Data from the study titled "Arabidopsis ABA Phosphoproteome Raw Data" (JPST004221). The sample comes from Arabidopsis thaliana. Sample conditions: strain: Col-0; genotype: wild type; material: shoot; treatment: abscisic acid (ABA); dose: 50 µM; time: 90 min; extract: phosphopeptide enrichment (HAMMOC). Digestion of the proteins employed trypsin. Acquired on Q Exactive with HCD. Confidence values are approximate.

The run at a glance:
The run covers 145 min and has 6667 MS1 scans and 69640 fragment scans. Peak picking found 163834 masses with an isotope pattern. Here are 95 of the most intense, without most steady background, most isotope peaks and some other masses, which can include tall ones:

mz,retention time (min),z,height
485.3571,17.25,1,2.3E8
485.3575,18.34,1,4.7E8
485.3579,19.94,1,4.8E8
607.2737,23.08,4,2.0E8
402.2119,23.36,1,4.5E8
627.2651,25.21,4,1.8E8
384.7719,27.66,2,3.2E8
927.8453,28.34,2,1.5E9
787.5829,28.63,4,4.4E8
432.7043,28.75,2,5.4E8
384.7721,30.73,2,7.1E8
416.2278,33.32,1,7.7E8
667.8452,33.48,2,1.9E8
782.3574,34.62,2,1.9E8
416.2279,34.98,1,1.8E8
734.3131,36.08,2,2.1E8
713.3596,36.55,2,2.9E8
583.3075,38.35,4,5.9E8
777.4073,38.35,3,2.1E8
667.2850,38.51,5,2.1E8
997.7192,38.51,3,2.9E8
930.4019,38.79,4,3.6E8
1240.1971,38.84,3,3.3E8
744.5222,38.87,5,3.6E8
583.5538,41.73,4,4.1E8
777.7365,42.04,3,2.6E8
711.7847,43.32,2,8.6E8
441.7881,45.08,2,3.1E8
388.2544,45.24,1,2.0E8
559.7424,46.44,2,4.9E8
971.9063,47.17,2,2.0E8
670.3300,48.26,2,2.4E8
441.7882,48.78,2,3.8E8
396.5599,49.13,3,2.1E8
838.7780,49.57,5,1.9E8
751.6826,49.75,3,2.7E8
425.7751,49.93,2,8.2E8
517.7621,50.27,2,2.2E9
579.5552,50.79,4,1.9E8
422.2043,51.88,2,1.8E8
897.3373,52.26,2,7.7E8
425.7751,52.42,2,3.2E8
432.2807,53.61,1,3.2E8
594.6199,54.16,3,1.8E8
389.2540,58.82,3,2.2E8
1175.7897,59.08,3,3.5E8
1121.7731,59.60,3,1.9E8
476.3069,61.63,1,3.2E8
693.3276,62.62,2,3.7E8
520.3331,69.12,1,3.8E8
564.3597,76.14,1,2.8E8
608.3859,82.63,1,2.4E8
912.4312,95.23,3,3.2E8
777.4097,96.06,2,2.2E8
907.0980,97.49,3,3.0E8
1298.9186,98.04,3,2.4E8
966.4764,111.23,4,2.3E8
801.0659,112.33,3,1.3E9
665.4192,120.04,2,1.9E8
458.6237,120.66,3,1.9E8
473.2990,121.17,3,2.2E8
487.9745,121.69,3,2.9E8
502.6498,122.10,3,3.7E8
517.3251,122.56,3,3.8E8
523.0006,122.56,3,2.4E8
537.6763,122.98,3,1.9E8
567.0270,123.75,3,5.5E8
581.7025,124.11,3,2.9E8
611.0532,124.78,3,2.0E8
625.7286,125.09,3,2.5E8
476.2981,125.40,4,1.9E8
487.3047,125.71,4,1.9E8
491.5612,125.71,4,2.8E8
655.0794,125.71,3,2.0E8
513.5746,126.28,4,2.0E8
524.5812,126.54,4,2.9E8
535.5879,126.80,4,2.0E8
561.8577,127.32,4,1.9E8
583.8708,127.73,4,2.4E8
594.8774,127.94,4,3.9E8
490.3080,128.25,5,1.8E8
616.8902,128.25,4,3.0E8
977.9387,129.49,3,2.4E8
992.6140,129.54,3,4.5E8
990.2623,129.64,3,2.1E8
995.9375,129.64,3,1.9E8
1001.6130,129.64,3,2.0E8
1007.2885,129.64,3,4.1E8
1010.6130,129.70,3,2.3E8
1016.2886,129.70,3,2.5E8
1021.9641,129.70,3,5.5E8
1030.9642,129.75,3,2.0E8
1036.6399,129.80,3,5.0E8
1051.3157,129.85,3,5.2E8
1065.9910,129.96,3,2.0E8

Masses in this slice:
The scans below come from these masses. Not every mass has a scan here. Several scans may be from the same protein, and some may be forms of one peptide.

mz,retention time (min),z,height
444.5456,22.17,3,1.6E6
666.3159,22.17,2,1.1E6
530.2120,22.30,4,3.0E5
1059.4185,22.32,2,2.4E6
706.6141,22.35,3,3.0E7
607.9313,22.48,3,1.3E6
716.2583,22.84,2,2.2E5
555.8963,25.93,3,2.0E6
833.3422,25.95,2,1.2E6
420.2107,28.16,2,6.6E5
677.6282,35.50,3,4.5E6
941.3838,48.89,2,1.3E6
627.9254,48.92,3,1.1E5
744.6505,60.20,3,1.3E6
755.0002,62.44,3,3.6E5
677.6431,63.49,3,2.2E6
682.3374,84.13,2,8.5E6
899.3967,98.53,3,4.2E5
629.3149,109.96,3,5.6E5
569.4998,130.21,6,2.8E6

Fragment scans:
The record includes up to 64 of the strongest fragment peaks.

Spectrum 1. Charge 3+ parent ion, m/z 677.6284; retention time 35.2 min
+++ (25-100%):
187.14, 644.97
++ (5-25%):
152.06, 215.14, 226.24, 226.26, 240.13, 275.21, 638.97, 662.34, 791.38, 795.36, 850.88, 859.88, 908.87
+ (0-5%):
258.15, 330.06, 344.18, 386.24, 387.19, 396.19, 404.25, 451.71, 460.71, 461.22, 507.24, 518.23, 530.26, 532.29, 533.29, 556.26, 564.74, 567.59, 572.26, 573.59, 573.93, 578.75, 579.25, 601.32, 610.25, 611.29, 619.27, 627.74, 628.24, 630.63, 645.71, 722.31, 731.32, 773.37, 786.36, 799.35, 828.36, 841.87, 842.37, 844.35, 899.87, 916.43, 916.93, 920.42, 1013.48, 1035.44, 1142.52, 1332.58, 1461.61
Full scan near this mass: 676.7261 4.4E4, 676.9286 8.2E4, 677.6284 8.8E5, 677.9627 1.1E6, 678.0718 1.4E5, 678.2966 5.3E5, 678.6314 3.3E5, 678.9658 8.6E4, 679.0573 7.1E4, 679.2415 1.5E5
Rank 1: TIEKEIS(ph)DDEEEEEKK
Conf.: very high
Source protein: Heat shock protein 90-2 (HSP90-2, P55737) (or a close relative)
Peak identities:
644.97  parent-H3PO4 3+
187.14  a2
859.88  y14-H3PO4 2+
215.14  b2
908.87  y14 2+
275.21  y2
662.34  y5
791.38  y6
795.36  y13-H3PO4 2+
1013.48  b9-H3PO4
899.87  y14-H2O 2+
387.19  y6-H2O 2+
533.29  y4
610.25  y10-H3PO4 2+
461.22  y7 2+ isotope
460.71  y7 2+
451.71  y7-H2O 2+
518.23  y8 2+
1332.58  y11-H3PO4
920.42  y7
1461.61  y12-H3PO4
731.32  y12-H3PO4 2+
404.25  y3
601.32  b5
344.18  b3
258.15  y4-H2O 2+
1142.52  b10-H3PO4
916.93  y15-H3PO4 2+ isotope
773.37  y6-H2O
844.35  y13 2+
396.19  y6 2+
916.43  y15-H3PO4 2+
507.24  b9-H3PO4 2+
1035.44  y8
386.24  y3-H2O

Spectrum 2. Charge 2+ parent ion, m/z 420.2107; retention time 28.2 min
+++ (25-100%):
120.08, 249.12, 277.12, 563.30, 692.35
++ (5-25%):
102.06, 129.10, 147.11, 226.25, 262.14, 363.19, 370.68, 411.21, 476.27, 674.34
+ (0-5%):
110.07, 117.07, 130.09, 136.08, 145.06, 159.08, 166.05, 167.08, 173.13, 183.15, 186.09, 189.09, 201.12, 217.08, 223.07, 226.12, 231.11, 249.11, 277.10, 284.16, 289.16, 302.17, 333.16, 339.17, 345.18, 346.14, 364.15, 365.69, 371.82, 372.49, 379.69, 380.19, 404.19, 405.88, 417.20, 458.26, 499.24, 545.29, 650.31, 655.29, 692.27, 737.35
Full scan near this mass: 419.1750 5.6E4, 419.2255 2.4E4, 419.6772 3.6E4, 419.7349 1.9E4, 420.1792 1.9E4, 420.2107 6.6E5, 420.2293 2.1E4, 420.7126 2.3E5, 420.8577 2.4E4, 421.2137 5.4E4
Rank 1: FESLTDK
Conf.: high
Source protein: Heat shock protein 90-2 (HSP90-2, P55737) (or a close relative)
Peak identities:
120.08  Imm-F
563.30  y5
249.12  a2
692.35  y6
277.12  b2
363.19  y3
674.34  y6-H2O
262.14  y2
411.21  parent-H2O 2+
147.11  y1
476.27  y4
102.06  Imm-E
129.10  y1-H2O
201.12  int SL
545.29  y5-H2O
173.13  int SL-CO
130.09  y1-NH3
345.18  y3-H2O
417.20  int SLTD
217.08  int ES
364.15  b3
302.17  int SLT
346.14  b3-H2O
189.09  int ES-CO
458.26  y4-H2O

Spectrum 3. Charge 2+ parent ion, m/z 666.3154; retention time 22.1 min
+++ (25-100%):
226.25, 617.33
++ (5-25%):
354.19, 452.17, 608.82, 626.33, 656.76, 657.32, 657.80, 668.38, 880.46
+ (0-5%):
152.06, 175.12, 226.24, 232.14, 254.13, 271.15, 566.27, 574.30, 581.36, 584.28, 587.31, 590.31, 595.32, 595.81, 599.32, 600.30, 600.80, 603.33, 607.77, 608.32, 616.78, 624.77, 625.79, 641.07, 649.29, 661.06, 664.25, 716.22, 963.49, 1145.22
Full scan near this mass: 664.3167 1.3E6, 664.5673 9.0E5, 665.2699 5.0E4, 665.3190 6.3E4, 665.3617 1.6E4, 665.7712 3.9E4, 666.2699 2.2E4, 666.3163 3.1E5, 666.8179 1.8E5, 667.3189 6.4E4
Rank 1: NRT(ph)PDSHLVGR
Conf.: very high
Source protein: Pumilio homolog 4 (APUM4, Q9SS47)
Peak identities:
617.33  parent-H3PO4 2+
657.80  parent-NH3 2+
880.46  y8
452.17  b3
668.38  y6
354.19  b3-H3PO4
657.32  parent-H2O 2+
664.25  b5
271.15  b2
175.12  y1
963.49  y9-H3PO4
566.27  b5-H3PO4
581.36  y5
254.13  b2-NH3
232.14  y2

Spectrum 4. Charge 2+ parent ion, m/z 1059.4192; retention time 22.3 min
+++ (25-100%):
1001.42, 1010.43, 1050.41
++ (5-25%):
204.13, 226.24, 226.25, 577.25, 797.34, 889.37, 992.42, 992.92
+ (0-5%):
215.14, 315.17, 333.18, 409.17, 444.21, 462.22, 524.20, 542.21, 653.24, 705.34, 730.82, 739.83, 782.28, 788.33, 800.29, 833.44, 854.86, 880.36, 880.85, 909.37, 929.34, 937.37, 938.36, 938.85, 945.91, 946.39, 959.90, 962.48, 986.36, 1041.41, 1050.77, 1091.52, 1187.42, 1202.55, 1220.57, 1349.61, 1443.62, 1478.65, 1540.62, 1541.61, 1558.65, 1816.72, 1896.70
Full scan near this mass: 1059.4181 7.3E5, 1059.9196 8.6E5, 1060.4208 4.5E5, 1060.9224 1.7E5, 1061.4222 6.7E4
Rank 1: EIS(ph)DDEEEEEKKDEEGK
Conf.: very high
Source protein: Heat shock protein 90-2 (HSP90-2, P55737) (or a close relative)
Peak identities:
1010.43  parent-H3PO4 2+
1050.41  parent-H2O 2+
889.37  y15-H3PO4 2+
797.34  y13 2+
577.25  y5
204.13  y2
705.34  y6
833.44  y7
462.22  y4
1220.57  y10
1349.61  y11
1091.52  y9
333.18  y3
962.48  y8
937.37  b16-H3PO4 2+
854.86  y14 2+
945.91  y16-H3PO4 2+
739.83  y12 2+
215.14  a2
1478.65  y12
938.36  y15 2+
788.33  y13-H2O 2+
315.17  y3-H2O
1187.42  b10-H3PO4
986.36  b16 2+
1443.62  b12-H3PO4
1558.65  b13-H3PO4
1541.61  b12
1202.55  y10-H2O
800.29  b7-H3PO4
1896.70  b15-H2O
929.34  b8-H3PO4
1816.72  b15-H3PO4
542.21  b5-H3PO4
730.82  y12-H2O 2+
444.21  y4-H2O

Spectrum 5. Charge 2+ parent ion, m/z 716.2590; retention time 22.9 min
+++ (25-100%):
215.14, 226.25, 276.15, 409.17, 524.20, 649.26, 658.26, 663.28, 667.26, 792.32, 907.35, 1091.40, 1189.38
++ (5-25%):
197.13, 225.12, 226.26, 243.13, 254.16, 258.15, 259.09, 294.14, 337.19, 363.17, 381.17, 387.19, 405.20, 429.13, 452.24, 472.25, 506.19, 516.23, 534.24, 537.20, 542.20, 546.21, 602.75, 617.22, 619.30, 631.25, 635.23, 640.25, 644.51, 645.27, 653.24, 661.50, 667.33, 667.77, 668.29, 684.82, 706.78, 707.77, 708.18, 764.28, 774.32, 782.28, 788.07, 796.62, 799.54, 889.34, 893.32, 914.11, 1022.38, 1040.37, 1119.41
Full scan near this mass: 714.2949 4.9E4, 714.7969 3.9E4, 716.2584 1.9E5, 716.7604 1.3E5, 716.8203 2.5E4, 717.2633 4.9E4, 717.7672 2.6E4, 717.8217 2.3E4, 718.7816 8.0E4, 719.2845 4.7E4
Compared with scan 4, the neutral mass is about 686.32 Da lighter. Shifted by that mass: that scan's y8 to 276.15 (y2 here), y9 to 405.20 (y3 here), y10 to 534.24 (y4 here), y11 to 663.28 (y5 here), y12 to 792.32 (y6 here).
Rank 1: EIS(ph)DDEEEEEK
Conf.: very high
Source protein: Heat shock protein 90-2 (HSP90-2, P55737) (or a close relative)
Peak identities:
215.14  a2
1189.38  y9
663.28  y5
1091.40  y9-H3PO4
276.15  y2
667.26  parent-H3PO4 2+
907.35  y7
792.32  y6
534.24  y4
1022.38  y8
243.13  b2
405.20  y3
258.15  y2-H2O
774.32  y6-H2O
387.19  y3-H2O
546.21  y9-H3PO4 2+
225.12  b2-H2O
645.27  y5-H2O
889.34  y7-H2O
602.75  y10-H3PO4 2+
259.09  int EE
542.20  b5-H3PO4
516.23  y4-H2O

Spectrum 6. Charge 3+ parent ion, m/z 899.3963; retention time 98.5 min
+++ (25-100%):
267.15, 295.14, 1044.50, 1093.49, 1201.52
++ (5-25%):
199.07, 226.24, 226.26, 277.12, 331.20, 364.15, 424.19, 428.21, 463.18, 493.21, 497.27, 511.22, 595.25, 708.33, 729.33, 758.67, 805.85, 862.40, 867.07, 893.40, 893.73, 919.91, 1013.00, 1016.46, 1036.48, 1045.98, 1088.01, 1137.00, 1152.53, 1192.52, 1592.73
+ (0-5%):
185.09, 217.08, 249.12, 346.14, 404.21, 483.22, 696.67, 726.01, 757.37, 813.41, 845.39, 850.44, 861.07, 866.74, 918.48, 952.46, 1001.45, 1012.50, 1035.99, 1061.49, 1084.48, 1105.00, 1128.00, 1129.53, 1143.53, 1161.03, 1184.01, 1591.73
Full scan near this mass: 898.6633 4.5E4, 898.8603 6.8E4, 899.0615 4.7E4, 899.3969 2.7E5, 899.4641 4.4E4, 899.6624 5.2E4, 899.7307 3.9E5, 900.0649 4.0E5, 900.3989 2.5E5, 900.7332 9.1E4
Rank 1: FFESPSYDLGNM(ox)YLGNHLPS(ph)PSK
Conf.: very high
Source protein: Pumilio homolog 4 (APUM4, Q9SS47)
Peak identities:
267.15  a2
295.14  b2
1093.49  y19 2+
1201.52  y21 2+
1044.50  y19-H3PO4 2+
1137.00  y20 2+
424.19  b3
595.25  y5
497.27  y5-H3PO4
511.22  b4
1192.52  y21-H2O 2+
331.20  y3
1088.01  y20-H3PO4 2+
893.73  parent-NH3 3+
277.12  int FE
1016.46  y9
1152.53  y21-H3PO4 2+
463.18  int PSYD
919.91  y16 2+
364.15  int FES
805.85  y14 2+
493.21  b4-H2O
862.40  y15 2+
708.33  y6
867.07  parent-H3PO4 3+ isotope
893.40  parent-H2O 3+
199.07  int ES-H2O
1061.49  y19-CH4SO 2+
1084.48  y19-H2O 2+
918.48  y9-H3PO4
1001.45  y17 2+
185.09  int SP
845.39  y7
483.22  a4
1129.53  y10
346.14  int FES-H2O
1128.00  y20-H2O 2+
952.46  y17-H3PO4 2+
813.41  y15-H3PO4 2+
217.08  int ES
249.12  int FE-CO
1105.00  y20-CH4SO 2+
866.74  parent-H3PO4 3+

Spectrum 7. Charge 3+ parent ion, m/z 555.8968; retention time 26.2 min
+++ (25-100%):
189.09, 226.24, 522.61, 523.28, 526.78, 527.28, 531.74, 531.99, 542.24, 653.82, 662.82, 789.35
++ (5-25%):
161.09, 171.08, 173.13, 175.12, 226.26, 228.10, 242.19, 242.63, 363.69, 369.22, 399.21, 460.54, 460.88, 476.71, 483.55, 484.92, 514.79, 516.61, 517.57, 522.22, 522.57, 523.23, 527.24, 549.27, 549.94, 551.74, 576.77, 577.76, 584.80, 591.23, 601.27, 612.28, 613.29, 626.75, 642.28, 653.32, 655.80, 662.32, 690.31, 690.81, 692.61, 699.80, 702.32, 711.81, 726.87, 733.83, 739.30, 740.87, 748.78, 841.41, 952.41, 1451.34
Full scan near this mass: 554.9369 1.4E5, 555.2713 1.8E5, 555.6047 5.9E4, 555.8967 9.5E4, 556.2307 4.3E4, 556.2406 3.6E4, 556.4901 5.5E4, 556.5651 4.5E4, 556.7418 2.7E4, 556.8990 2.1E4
Rank 1: TSS(ph)SASLYSTSDHSR
Conf.: high
Also possible: TSSS(ph)ASLYSTSDHSR [very low]
Source protein: Pumilio homolog 4 (APUM4, Q9SS47)
Peak identities for the first candidate:
189.09  b2
789.35  y7
952.41  y8
601.27  y5
739.30  y13 2+
175.12  y1
161.09  a2
576.77  y10 2+
690.81  y13-H3PO4 2+ isotope
476.71  y8 2+
612.28  y11 2+
655.80  y12 2+
690.31  y13-H3PO4 2+
399.21  y3
171.08  b2-H2O
733.83  y14-H3PO4 2+
702.32  y6

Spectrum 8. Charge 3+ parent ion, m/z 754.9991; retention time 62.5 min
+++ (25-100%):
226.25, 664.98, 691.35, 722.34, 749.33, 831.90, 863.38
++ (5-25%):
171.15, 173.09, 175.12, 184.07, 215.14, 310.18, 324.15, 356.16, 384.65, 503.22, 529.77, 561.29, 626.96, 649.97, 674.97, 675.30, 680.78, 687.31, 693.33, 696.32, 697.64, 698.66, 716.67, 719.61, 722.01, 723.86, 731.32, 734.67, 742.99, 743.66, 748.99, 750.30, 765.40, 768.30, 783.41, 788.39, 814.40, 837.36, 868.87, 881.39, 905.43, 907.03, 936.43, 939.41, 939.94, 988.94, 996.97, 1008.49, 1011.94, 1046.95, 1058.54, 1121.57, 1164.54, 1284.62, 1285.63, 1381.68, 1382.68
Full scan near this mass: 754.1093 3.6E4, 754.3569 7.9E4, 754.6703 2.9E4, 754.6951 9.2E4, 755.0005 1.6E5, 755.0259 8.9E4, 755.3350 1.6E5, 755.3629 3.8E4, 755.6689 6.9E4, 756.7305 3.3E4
Rank 1: ATNS(ph)FSESTHLGHGGFGSVYK
Conf.: very high
Source protein: Receptor-like serine/threonine-protein kinase At2g45590 (At2g45590, O64639)
Peak identities:
831.90  y16 2+
722.34  parent-H3PO4 3+
749.33  parent-NH3 3+
939.94  y18-H3PO4 2+
748.99  parent-H2O 3+
996.97  y19-H3PO4 2+
905.43  y17 2+
173.09  b2
723.86  y14 2+
788.39  y15 2+
310.18  y2
1008.49  y10
731.32  y20 3+
814.40  y8
697.64  y19 3+
356.16  b4-H3PO4
561.29  y11 2+
1121.57  y11
503.22  b5-H3PO4
988.94  y18 2+

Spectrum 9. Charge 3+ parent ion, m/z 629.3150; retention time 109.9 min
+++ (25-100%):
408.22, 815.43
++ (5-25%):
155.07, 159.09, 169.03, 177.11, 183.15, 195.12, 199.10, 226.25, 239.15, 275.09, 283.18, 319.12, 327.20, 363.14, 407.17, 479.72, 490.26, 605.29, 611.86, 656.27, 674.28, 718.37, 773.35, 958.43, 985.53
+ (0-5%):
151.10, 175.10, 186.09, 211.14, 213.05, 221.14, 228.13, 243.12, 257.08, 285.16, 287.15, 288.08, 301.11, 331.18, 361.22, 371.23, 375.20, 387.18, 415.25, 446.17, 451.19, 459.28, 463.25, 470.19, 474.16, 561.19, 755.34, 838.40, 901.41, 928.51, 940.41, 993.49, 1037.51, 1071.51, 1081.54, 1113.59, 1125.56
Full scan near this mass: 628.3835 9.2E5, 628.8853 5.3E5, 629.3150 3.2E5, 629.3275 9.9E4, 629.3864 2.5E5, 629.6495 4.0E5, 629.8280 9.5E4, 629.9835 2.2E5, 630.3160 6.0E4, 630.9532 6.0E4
Rank 1: RY(ph)MGTIVGISDLDPLR
Conf.: low
Also possible: RYMGT(ph)IVGISDLDPLR [very low]
Source protein: Auxin response factor 5 (ARF5, P93024), if the peptide is right
Peak identities for the first candidate:
815.43  y7
408.22  y7 2+
958.43  b8
985.53  y9
479.72  b8 2+
940.41  b8-H2O
451.19  b7 2+
1071.51  b9
928.51  y8
901.41  b7

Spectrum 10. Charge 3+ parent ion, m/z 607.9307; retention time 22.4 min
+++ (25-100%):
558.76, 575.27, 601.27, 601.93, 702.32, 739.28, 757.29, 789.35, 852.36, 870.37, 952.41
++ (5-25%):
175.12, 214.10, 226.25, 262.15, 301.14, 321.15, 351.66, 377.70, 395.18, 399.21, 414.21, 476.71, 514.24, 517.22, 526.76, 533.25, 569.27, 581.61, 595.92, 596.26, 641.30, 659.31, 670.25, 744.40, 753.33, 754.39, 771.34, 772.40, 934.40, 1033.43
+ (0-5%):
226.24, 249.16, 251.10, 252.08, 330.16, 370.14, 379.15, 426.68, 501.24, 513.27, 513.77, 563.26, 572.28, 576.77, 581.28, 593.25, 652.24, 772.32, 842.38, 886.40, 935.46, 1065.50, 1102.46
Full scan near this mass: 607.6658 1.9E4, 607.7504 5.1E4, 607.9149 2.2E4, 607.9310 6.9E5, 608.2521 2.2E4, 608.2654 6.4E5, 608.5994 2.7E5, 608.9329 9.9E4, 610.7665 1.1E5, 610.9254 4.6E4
Rank 1: RTSS(ph)SASLYSTSDHSR
Conf.: low
Also possible: RTS(ph)SSASLYSTSDHSR [very low]; RTSSS(ph)ASLYSTSDHSR [very low]; RT(ph)SSSASLYSTSDHSR [very low]
Source protein: Pumilio homolog 4 (APUM4, Q9SS47)
Peak identities for the first candidate:
789.35  y7
575.27  parent-H3PO4 3+
739.28  b7-H2O
952.41  y8
702.32  y6
852.36  b8-H2O
601.27  y5
601.93  parent-H2O 3+
870.37  b8
757.29  b7
476.71  y8 2+
399.21  y3
395.18  y7 2+
772.40  b8-H3PO4
351.66  y6 2+
670.25  b6
659.31  b7-H3PO4
514.24  y4
301.14  y5 2+
1033.43  b9
175.12  y1
771.34  y7-H2O
262.15  y2
934.40  y8-H2O
414.21  b4-H3PO4
533.25  y9 2+
517.22  b9 2+
572.28  b6-H3PO4
842.38  a8
251.10  int YS
935.46  b9-H3PO4
501.24  b5-H3PO4
426.68  b8-H2O 2+
1102.46  b10-H2O
576.77  y10 2+
370.14  b7-H2O 2+
379.15  b7 2+
1065.50  y9
330.16  b7-H3PO4 2+
652.24  b6-H2O
772.32  y7-NH3

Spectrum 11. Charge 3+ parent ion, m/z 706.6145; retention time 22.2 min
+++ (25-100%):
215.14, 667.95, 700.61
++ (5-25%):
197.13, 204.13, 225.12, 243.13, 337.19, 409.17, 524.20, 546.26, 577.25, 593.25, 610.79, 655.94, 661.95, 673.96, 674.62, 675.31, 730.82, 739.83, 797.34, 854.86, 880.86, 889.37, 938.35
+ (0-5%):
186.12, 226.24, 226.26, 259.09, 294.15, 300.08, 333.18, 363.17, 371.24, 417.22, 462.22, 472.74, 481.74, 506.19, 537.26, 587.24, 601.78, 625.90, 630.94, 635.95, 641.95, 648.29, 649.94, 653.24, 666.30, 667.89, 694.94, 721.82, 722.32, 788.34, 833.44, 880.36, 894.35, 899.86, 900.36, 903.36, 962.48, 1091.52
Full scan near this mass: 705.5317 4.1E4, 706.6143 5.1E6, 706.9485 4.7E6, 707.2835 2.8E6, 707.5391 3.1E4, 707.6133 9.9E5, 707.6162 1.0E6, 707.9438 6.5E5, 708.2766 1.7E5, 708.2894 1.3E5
Same neutral mass as scan 4, at another charge and at about the same time. The peaks in common include scan 4's y5, y7, y8, y9, y12 2+, y13 2+, y14 2+ and y15 2+.
Rank 1: EIS(ph)DDEEEEEKKDEEGK
Conf.: very high
Source protein: Heat shock protein 90-2 (HSP90-2, P55737) (or a close relative)
Peak identities:
700.61  parent-H2O 3+
215.14  a2
889.37  y15-H3PO4 2+
797.34  y13 2+
938.35  y15 2+
739.83  y12 2+
204.13  y2
675.31  y11 2+
854.86  y14 2+
673.96  parent-H3PO4 3+
730.82  y12-H2O 2+
610.79  y10 2+
225.12  b2-H2O
577.25  y5
243.13  b2
546.26  y9 2+
788.34  y13-H2O 2+
666.30  y11-H2O 2+
462.22  y4
417.22  y7 2+
601.78  y10-H2O 2+
625.90  y15 3+
481.74  y8 2+
333.18  y3
537.26  y9-H2O 2+
833.44  y7
472.74  y8-H2O 2+
962.48  y8
259.09  int EE
1091.52  y9
186.12  y2-H2O

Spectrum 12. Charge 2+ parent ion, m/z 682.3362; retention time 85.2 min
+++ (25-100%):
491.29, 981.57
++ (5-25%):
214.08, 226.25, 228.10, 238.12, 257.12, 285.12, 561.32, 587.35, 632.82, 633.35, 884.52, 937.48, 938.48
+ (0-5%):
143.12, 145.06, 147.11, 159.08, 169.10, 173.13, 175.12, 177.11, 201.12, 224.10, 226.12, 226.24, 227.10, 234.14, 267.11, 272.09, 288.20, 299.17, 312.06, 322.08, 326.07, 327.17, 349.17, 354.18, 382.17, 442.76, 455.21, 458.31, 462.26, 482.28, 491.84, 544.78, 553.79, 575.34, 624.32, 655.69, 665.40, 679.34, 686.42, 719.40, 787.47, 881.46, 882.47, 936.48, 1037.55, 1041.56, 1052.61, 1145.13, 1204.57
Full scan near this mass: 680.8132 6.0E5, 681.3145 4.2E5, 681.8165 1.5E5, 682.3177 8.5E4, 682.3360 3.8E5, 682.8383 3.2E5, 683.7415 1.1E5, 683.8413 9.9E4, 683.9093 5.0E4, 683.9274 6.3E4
Rank 1: SGS(ph)APPTVEGLLR
Conf.: very high
Source protein: Pumilio homolog 4 (APUM4, Q9SS47)
Peak identities:
491.29  y9 2+
981.57  y9
884.52  y8
633.35  parent-H3PO4 2+
285.12  b4-H3PO4
561.32  y11-H3PO4 2+
214.08  b3-H3PO4
587.35  y5
382.17  b5-H3PO4
175.12  y1
442.76  y8 2+
458.31  y4
686.42  y6
787.47  y7
1052.61  y10
482.28  y9-H2O 2+
679.34  b8-H3PO4
201.12  int TV
169.10  int AP
145.06  b2
173.13  int TV-CO
312.06  b3
288.20  y2

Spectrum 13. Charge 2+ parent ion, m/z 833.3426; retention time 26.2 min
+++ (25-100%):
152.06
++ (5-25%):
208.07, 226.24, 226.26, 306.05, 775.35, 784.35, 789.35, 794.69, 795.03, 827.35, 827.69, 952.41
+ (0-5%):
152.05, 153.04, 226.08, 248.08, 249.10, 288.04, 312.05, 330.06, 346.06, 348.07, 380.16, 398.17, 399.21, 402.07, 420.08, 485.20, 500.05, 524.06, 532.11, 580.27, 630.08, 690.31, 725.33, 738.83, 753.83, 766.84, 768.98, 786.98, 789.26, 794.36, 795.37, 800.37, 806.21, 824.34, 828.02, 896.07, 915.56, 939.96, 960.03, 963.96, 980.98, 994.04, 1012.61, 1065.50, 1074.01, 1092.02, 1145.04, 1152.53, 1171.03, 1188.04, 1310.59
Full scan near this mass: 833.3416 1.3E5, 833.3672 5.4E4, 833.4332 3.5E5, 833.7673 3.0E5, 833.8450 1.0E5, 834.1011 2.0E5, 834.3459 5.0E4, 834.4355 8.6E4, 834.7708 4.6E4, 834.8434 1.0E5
The same neutral mass as scan 7, in a different charge state and at about the same time. Recurring here: that scan's y3, y7 and y8.
Rank 1: TSS(ph)SASLYSTSDHSR
Conf.: moderate
Also possible: T(ph)SSSASLYSTSDHSR [very low]; TSSS(ph)ASLYSTSDHSR [very low]
Source protein: Pumilio homolog 4 (APUM4, Q9SS47)
Peak identities for the first candidate:
784.35  parent-H3PO4 2+
952.41  y8
789.35  y7
690.31  y13-H3PO4 2+
1152.53  y10
1065.50  y9
824.34  parent-H2O 2+
399.21  y3
1310.59  y12

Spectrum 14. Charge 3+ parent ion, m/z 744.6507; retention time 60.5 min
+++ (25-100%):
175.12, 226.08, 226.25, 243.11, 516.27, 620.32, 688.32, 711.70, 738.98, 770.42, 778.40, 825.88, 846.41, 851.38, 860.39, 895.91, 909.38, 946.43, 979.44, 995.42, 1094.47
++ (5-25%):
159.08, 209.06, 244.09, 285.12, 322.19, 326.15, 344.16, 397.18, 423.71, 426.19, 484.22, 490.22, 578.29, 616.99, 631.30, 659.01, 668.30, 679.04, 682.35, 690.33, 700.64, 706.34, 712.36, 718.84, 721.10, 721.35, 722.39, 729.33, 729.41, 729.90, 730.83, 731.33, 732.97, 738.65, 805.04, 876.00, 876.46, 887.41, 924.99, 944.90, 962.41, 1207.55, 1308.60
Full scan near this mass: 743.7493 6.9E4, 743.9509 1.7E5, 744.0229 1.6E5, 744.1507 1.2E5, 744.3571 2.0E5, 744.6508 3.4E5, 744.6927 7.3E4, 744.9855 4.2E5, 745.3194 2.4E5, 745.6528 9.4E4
Rank 1: NQTAS(ph)PSSATLDQYGDGHFR
Conf.: high
Source protein: Phragmoplastin DRP1E (DRP1E, Q9FNX5)
Peak identities:
243.11  b2
688.32  y6
825.88  y15 2+
851.38  y7
226.08  b2-NH3
1094.47  y9
995.42  y18 2+
860.39  y16-H3PO4 2+
738.98  parent-NH3 3+
895.91  y17-H3PO4 2+
946.43  y18-H3PO4 2+
175.12  y1
979.44  y8
516.27  y4
909.38  y16 2+
1207.55  y10
344.16  b3
738.65  parent-H2O 3+
426.19  y7 2+
962.41  y8-NH3
322.19  y2
1308.60  y11
484.22  b5-H3PO4
944.90  y17 2+
397.18  b4-H2O
326.15  b3-H2O
244.09  int DQ
631.30  y5
668.30  b7-H3PO4
690.33  y12 2+
159.08  int SA
490.22  y8 2+

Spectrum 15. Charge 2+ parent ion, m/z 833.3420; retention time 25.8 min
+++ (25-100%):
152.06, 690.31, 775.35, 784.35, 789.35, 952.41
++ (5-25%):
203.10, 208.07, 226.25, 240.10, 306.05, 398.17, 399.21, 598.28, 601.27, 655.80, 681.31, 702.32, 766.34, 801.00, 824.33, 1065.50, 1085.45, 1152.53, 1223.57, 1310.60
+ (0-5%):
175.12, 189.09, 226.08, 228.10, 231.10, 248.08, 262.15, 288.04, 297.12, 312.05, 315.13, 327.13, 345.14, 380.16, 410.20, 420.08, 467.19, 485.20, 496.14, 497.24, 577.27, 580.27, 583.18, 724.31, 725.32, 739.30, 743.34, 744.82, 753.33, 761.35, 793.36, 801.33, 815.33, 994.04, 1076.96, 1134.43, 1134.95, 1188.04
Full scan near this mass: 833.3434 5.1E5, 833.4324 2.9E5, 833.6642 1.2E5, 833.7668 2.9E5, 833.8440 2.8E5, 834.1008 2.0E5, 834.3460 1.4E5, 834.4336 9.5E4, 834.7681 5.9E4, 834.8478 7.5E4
Same neutral mass as scan 7, at another charge and at about the same time. The peaks in common include that scan's y1, y3, y5, y6, y7, y8, y12 2+ and y13 2+.
Rank 1: TSS(ph)SASLYSTSDHSR
Conf.: very high
Source protein: Pumilio homolog 4 (APUM4, Q9SS47)
Peak identities:
784.35  parent-H3PO4 2+
952.41  y8
789.35  y7
690.31  y13-H3PO4 2+
1152.53  y10
1065.50  y9
399.21  y3
702.32  y6
655.80  y12 2+
824.33  parent-H2O 2+
1310.60  y12
601.27  y5
1223.57  y11
739.30  y13 2+
262.15  y2
345.14  b4-H3PO4
189.09  b2
1134.43  b11-H2O
175.12  y1
496.14  b5-H2O
583.18  b6-H2O

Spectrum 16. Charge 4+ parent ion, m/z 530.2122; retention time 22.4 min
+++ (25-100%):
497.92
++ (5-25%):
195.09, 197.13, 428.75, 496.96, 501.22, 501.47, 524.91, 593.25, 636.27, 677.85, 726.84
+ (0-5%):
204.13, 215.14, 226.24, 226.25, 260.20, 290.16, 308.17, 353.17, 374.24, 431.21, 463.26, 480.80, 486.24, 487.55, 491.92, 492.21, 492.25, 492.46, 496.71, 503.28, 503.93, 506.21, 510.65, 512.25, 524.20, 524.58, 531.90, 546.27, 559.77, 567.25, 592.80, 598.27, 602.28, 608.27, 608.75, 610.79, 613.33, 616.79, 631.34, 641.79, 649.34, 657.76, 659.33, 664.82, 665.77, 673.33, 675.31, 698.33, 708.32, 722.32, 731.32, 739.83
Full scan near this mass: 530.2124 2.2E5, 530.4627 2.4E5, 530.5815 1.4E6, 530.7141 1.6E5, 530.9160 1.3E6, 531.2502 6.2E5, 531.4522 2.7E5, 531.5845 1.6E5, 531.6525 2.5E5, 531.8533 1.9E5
The same neutral mass as scan 11, in a different charge state and at about the same time. The peaks in common include scan 11's y2, y9 2+, y10 2+, y11 2+ and y12 2+.
Rank 1: EIS(ph)DDEEEEEKKDEEGK
Conf.: high
Source protein: Heat shock protein 90-2 (HSP90-2, P55737) (or a close relative)
Peak identities:
610.79  y10 2+
215.14  a2
531.90  y13 3+
675.31  y11 2+
204.13  y2
546.27  y9 2+
739.83  y12 2+

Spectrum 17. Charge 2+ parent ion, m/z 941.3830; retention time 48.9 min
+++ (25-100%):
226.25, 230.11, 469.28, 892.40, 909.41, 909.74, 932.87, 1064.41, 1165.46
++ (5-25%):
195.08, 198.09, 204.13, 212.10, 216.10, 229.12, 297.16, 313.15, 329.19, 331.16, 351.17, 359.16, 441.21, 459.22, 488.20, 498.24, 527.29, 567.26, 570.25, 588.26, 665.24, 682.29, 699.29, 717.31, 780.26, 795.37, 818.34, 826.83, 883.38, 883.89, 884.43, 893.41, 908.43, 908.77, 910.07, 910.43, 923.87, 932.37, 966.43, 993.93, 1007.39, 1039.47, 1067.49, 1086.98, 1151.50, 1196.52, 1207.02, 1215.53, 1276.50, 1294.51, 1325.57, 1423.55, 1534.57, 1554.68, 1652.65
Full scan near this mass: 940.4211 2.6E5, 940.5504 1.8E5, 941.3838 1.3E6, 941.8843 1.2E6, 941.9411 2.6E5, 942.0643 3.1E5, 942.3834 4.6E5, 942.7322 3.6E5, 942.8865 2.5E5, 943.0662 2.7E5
Rank 1: TQTQEETGNLDS(ph)FM(ox)GK
Conf.: very high
Source protein: LysM domain receptor-like kinase 4 (LYK4, O64825)
Peak identities:
230.11  b2
892.40  parent-H3PO4 2+
1064.41  y9
932.87  parent-NH3 2+
1165.46  y10
909.41  y8-H3PO4
682.29  y6-H3PO4
204.13  y2
826.83  y14 2+
932.37  parent-H2O 2+
1652.65  y14
331.16  b3
588.26  b5
966.43  y9-H3PO4
1067.49  y10-H3PO4
1196.52  y11-H3PO4
665.24  y5
1325.57  y12-H3PO4
1276.50  y11-H2O
1423.55  y12
359.16  int TQE
1554.68  y14-H3PO4
780.26  y6
351.17  y3
567.26  y5-H3PO4
717.31  b6
459.22  b4
212.10  b2-H2O
441.21  b4-H2O
313.15  b3-H2O
498.24  y4
1534.57  y13-NH3
1294.51  y11
570.25  b5-H2O
229.12  int LD
699.29  b6-H2O
1007.39  y8
795.37  y7-H3PO4
488.20  int TQEE

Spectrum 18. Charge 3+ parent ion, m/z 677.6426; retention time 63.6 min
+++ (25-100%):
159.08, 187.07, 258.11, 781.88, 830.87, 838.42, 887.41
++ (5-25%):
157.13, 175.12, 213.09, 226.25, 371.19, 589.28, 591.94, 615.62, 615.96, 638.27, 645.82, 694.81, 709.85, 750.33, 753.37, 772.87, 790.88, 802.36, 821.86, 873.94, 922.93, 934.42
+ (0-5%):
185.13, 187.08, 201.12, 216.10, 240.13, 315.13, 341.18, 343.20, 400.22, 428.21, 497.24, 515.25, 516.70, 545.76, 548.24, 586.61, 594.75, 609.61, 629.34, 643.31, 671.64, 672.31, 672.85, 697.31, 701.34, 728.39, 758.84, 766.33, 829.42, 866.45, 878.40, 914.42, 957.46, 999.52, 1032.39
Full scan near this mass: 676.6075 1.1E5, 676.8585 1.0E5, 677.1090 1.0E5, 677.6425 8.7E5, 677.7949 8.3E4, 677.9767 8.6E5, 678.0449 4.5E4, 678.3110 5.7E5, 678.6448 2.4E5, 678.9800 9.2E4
Rank 1: DAALGSQLSRPAS(ph)C(cam)NTFR
Conf.: high
Source protein: Pumilio homolog 4 (APUM4, Q9SS47)
Peak identities:
781.88  y14-H3PO4 2+
830.87  y14 2+
258.11  b3
187.07  b2
838.42  y15-H3PO4 2+
159.08  a2
887.41  y15 2+
753.37  y13-H3PO4 2+
802.36  y13 2+
694.81  y11 2+
873.94  y16-H3PO4 2+
371.19  b4
821.86  y14-H2O 2+
638.27  y10 2+
922.93  y16 2+
645.82  y11-H3PO4 2+
157.13  int AL-CO
589.28  y10-H3PO4 2+
615.96  y16 3+ isotope
709.85  y12-H3PO4 2+
591.94  y15 3+
750.33  y12-NH3 2+
934.42  y8-H3PO4
175.12  y1
615.62  y16 3+
428.21  b5
878.40  y15-H2O 2+
1032.39  y8
343.20  a4
758.84  y12 2+
185.13  int AL
516.70  y8 2+
671.64  parent-H2O 3+
594.75  y9 2+
697.31  y5
545.76  y9-H3PO4 2+
216.10  int SQ
201.12  int LS
766.33  y6-H3PO4
515.25  b6
999.52  b10
400.22  a5
497.24  b6-H2O
643.31  b7

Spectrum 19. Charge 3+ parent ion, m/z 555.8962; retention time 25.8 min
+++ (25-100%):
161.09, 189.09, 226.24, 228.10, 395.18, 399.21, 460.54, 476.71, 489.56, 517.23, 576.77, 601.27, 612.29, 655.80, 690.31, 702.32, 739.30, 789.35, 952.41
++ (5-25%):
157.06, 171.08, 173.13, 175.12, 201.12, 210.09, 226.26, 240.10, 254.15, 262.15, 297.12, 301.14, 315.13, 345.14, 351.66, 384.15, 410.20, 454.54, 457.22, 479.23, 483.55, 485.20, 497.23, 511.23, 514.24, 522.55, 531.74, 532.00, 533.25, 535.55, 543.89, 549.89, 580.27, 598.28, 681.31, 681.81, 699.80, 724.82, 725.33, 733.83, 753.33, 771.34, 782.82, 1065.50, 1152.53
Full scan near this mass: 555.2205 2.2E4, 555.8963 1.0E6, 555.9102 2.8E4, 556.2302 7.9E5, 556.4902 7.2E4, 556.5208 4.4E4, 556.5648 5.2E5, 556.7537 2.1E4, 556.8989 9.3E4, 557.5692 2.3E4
Same precursor as scan 7 and at about the same time. Shared peaks include that scan's y6, y7, y8, y8 2+, y10 2+, y11 2+, y12 2+ and y13 2+.
Rank 1: TSS(ph)SASLYSTSDHSR
Conf.: high
Also possible: TSSS(ph)ASLYSTSDHSR [very low]
Source protein: Pumilio homolog 4 (APUM4, Q9SS47)
Peak identities for the first candidate:
789.35  y7
952.41  y8
576.77  y10 2+
161.09  a2
189.09  b2
702.32  y6
690.31  y13-H3PO4 2+
601.27  y5
476.71  y8 2+
739.30  y13 2+
399.21  y3
655.80  y12 2+
395.18  y7 2+
612.29  y11 2+
533.25  y9 2+
549.89  parent-H2O 3+
514.24  y4
1152.53  y10
733.83  y14-H3PO4 2+
173.13  int SL-CO
171.08  b2-H2O
351.66  y6 2+
262.15  y2
1065.50  y9
345.14  b4-H3PO4
175.12  y1
771.34  y7-H2O
201.12  int SL
301.14  y5 2+
782.82  y14 2+

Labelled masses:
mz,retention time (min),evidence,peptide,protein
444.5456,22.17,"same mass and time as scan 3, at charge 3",NRT(ph)PDSHLVGR,APUM4
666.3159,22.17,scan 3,NRT(ph)PDSHLVGR,APUM4
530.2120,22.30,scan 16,EIS(ph)DDEEEEEKKDEEGK,HSP90-2 (or a close relative)
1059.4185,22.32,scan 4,EIS(ph)DDEEEEEKKDEEGK,HSP90-2 (or a close relative)
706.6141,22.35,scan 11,EIS(ph)DDEEEEEKKDEEGK,HSP90-2 (or a close relative)
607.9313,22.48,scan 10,RTSS(ph)SASLYSTSDHSR (site uncertain),APUM4
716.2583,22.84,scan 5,EIS(ph)DDEEEEEK,HSP90-2 (or a close relative)
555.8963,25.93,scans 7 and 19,TSS(ph)SASLYSTSDHSR (site uncertain),APUM4
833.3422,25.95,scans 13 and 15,TSS(ph)SASLYSTSDHSR,APUM4
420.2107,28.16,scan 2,FESLTDK,HSP90-2 (or a close relative)
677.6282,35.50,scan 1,TIEKEIS(ph)DDEEEEEKK,HSP90-2 (or a close relative)
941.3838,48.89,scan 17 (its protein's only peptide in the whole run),TQTQEETGNLDS(ph)FM(ox)GK,LYK4 (rests on one peptide)
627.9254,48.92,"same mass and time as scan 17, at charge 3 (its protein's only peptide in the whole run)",TQTQEETGNLDS(ph)FM(ox)GK,LYK4 (rests on one peptide)
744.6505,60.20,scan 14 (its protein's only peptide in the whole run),NQTAS(ph)PSSATLDQYGDGHFR,DRP1E (rests on one peptide)
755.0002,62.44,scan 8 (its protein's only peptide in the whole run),ATNS(ph)FSESTHLGHGGFGSVYK,At2g45590 (rests on one peptide)
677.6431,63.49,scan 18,DAALGSQLSRPAS(ph)C(cam)NTFR,APUM4
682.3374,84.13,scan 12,SGS(ph)APPTVEGLLR,APUM4
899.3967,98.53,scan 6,FFESPSYDLGNM(ox)YLGNHLPS(ph)PSK,APUM4
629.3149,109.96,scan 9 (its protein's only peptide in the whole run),RY(ph)MGTIVGISDLDPLR (uncertain),"ARF5, if the peptide is right (rests on one peptide)"
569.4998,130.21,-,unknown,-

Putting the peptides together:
- Scans 1, 2, 4, 5, 11 and 16: 4 peptides of Heat shock protein 90-2 (HSP90-2, P55737). These scans cover residues 48-54 and 213-233 of its 699 residues. Each could also come from a close relative.
- Scans 3, 6, 7, 10, 12, 13, 15, 18 and 19: 6 peptides of Pumilio homolog 4 (APUM4, Q9SS47). These scans cover residues 58-70, 237-254, 303-313, 439-454 and 586-608 of its 1003 residues.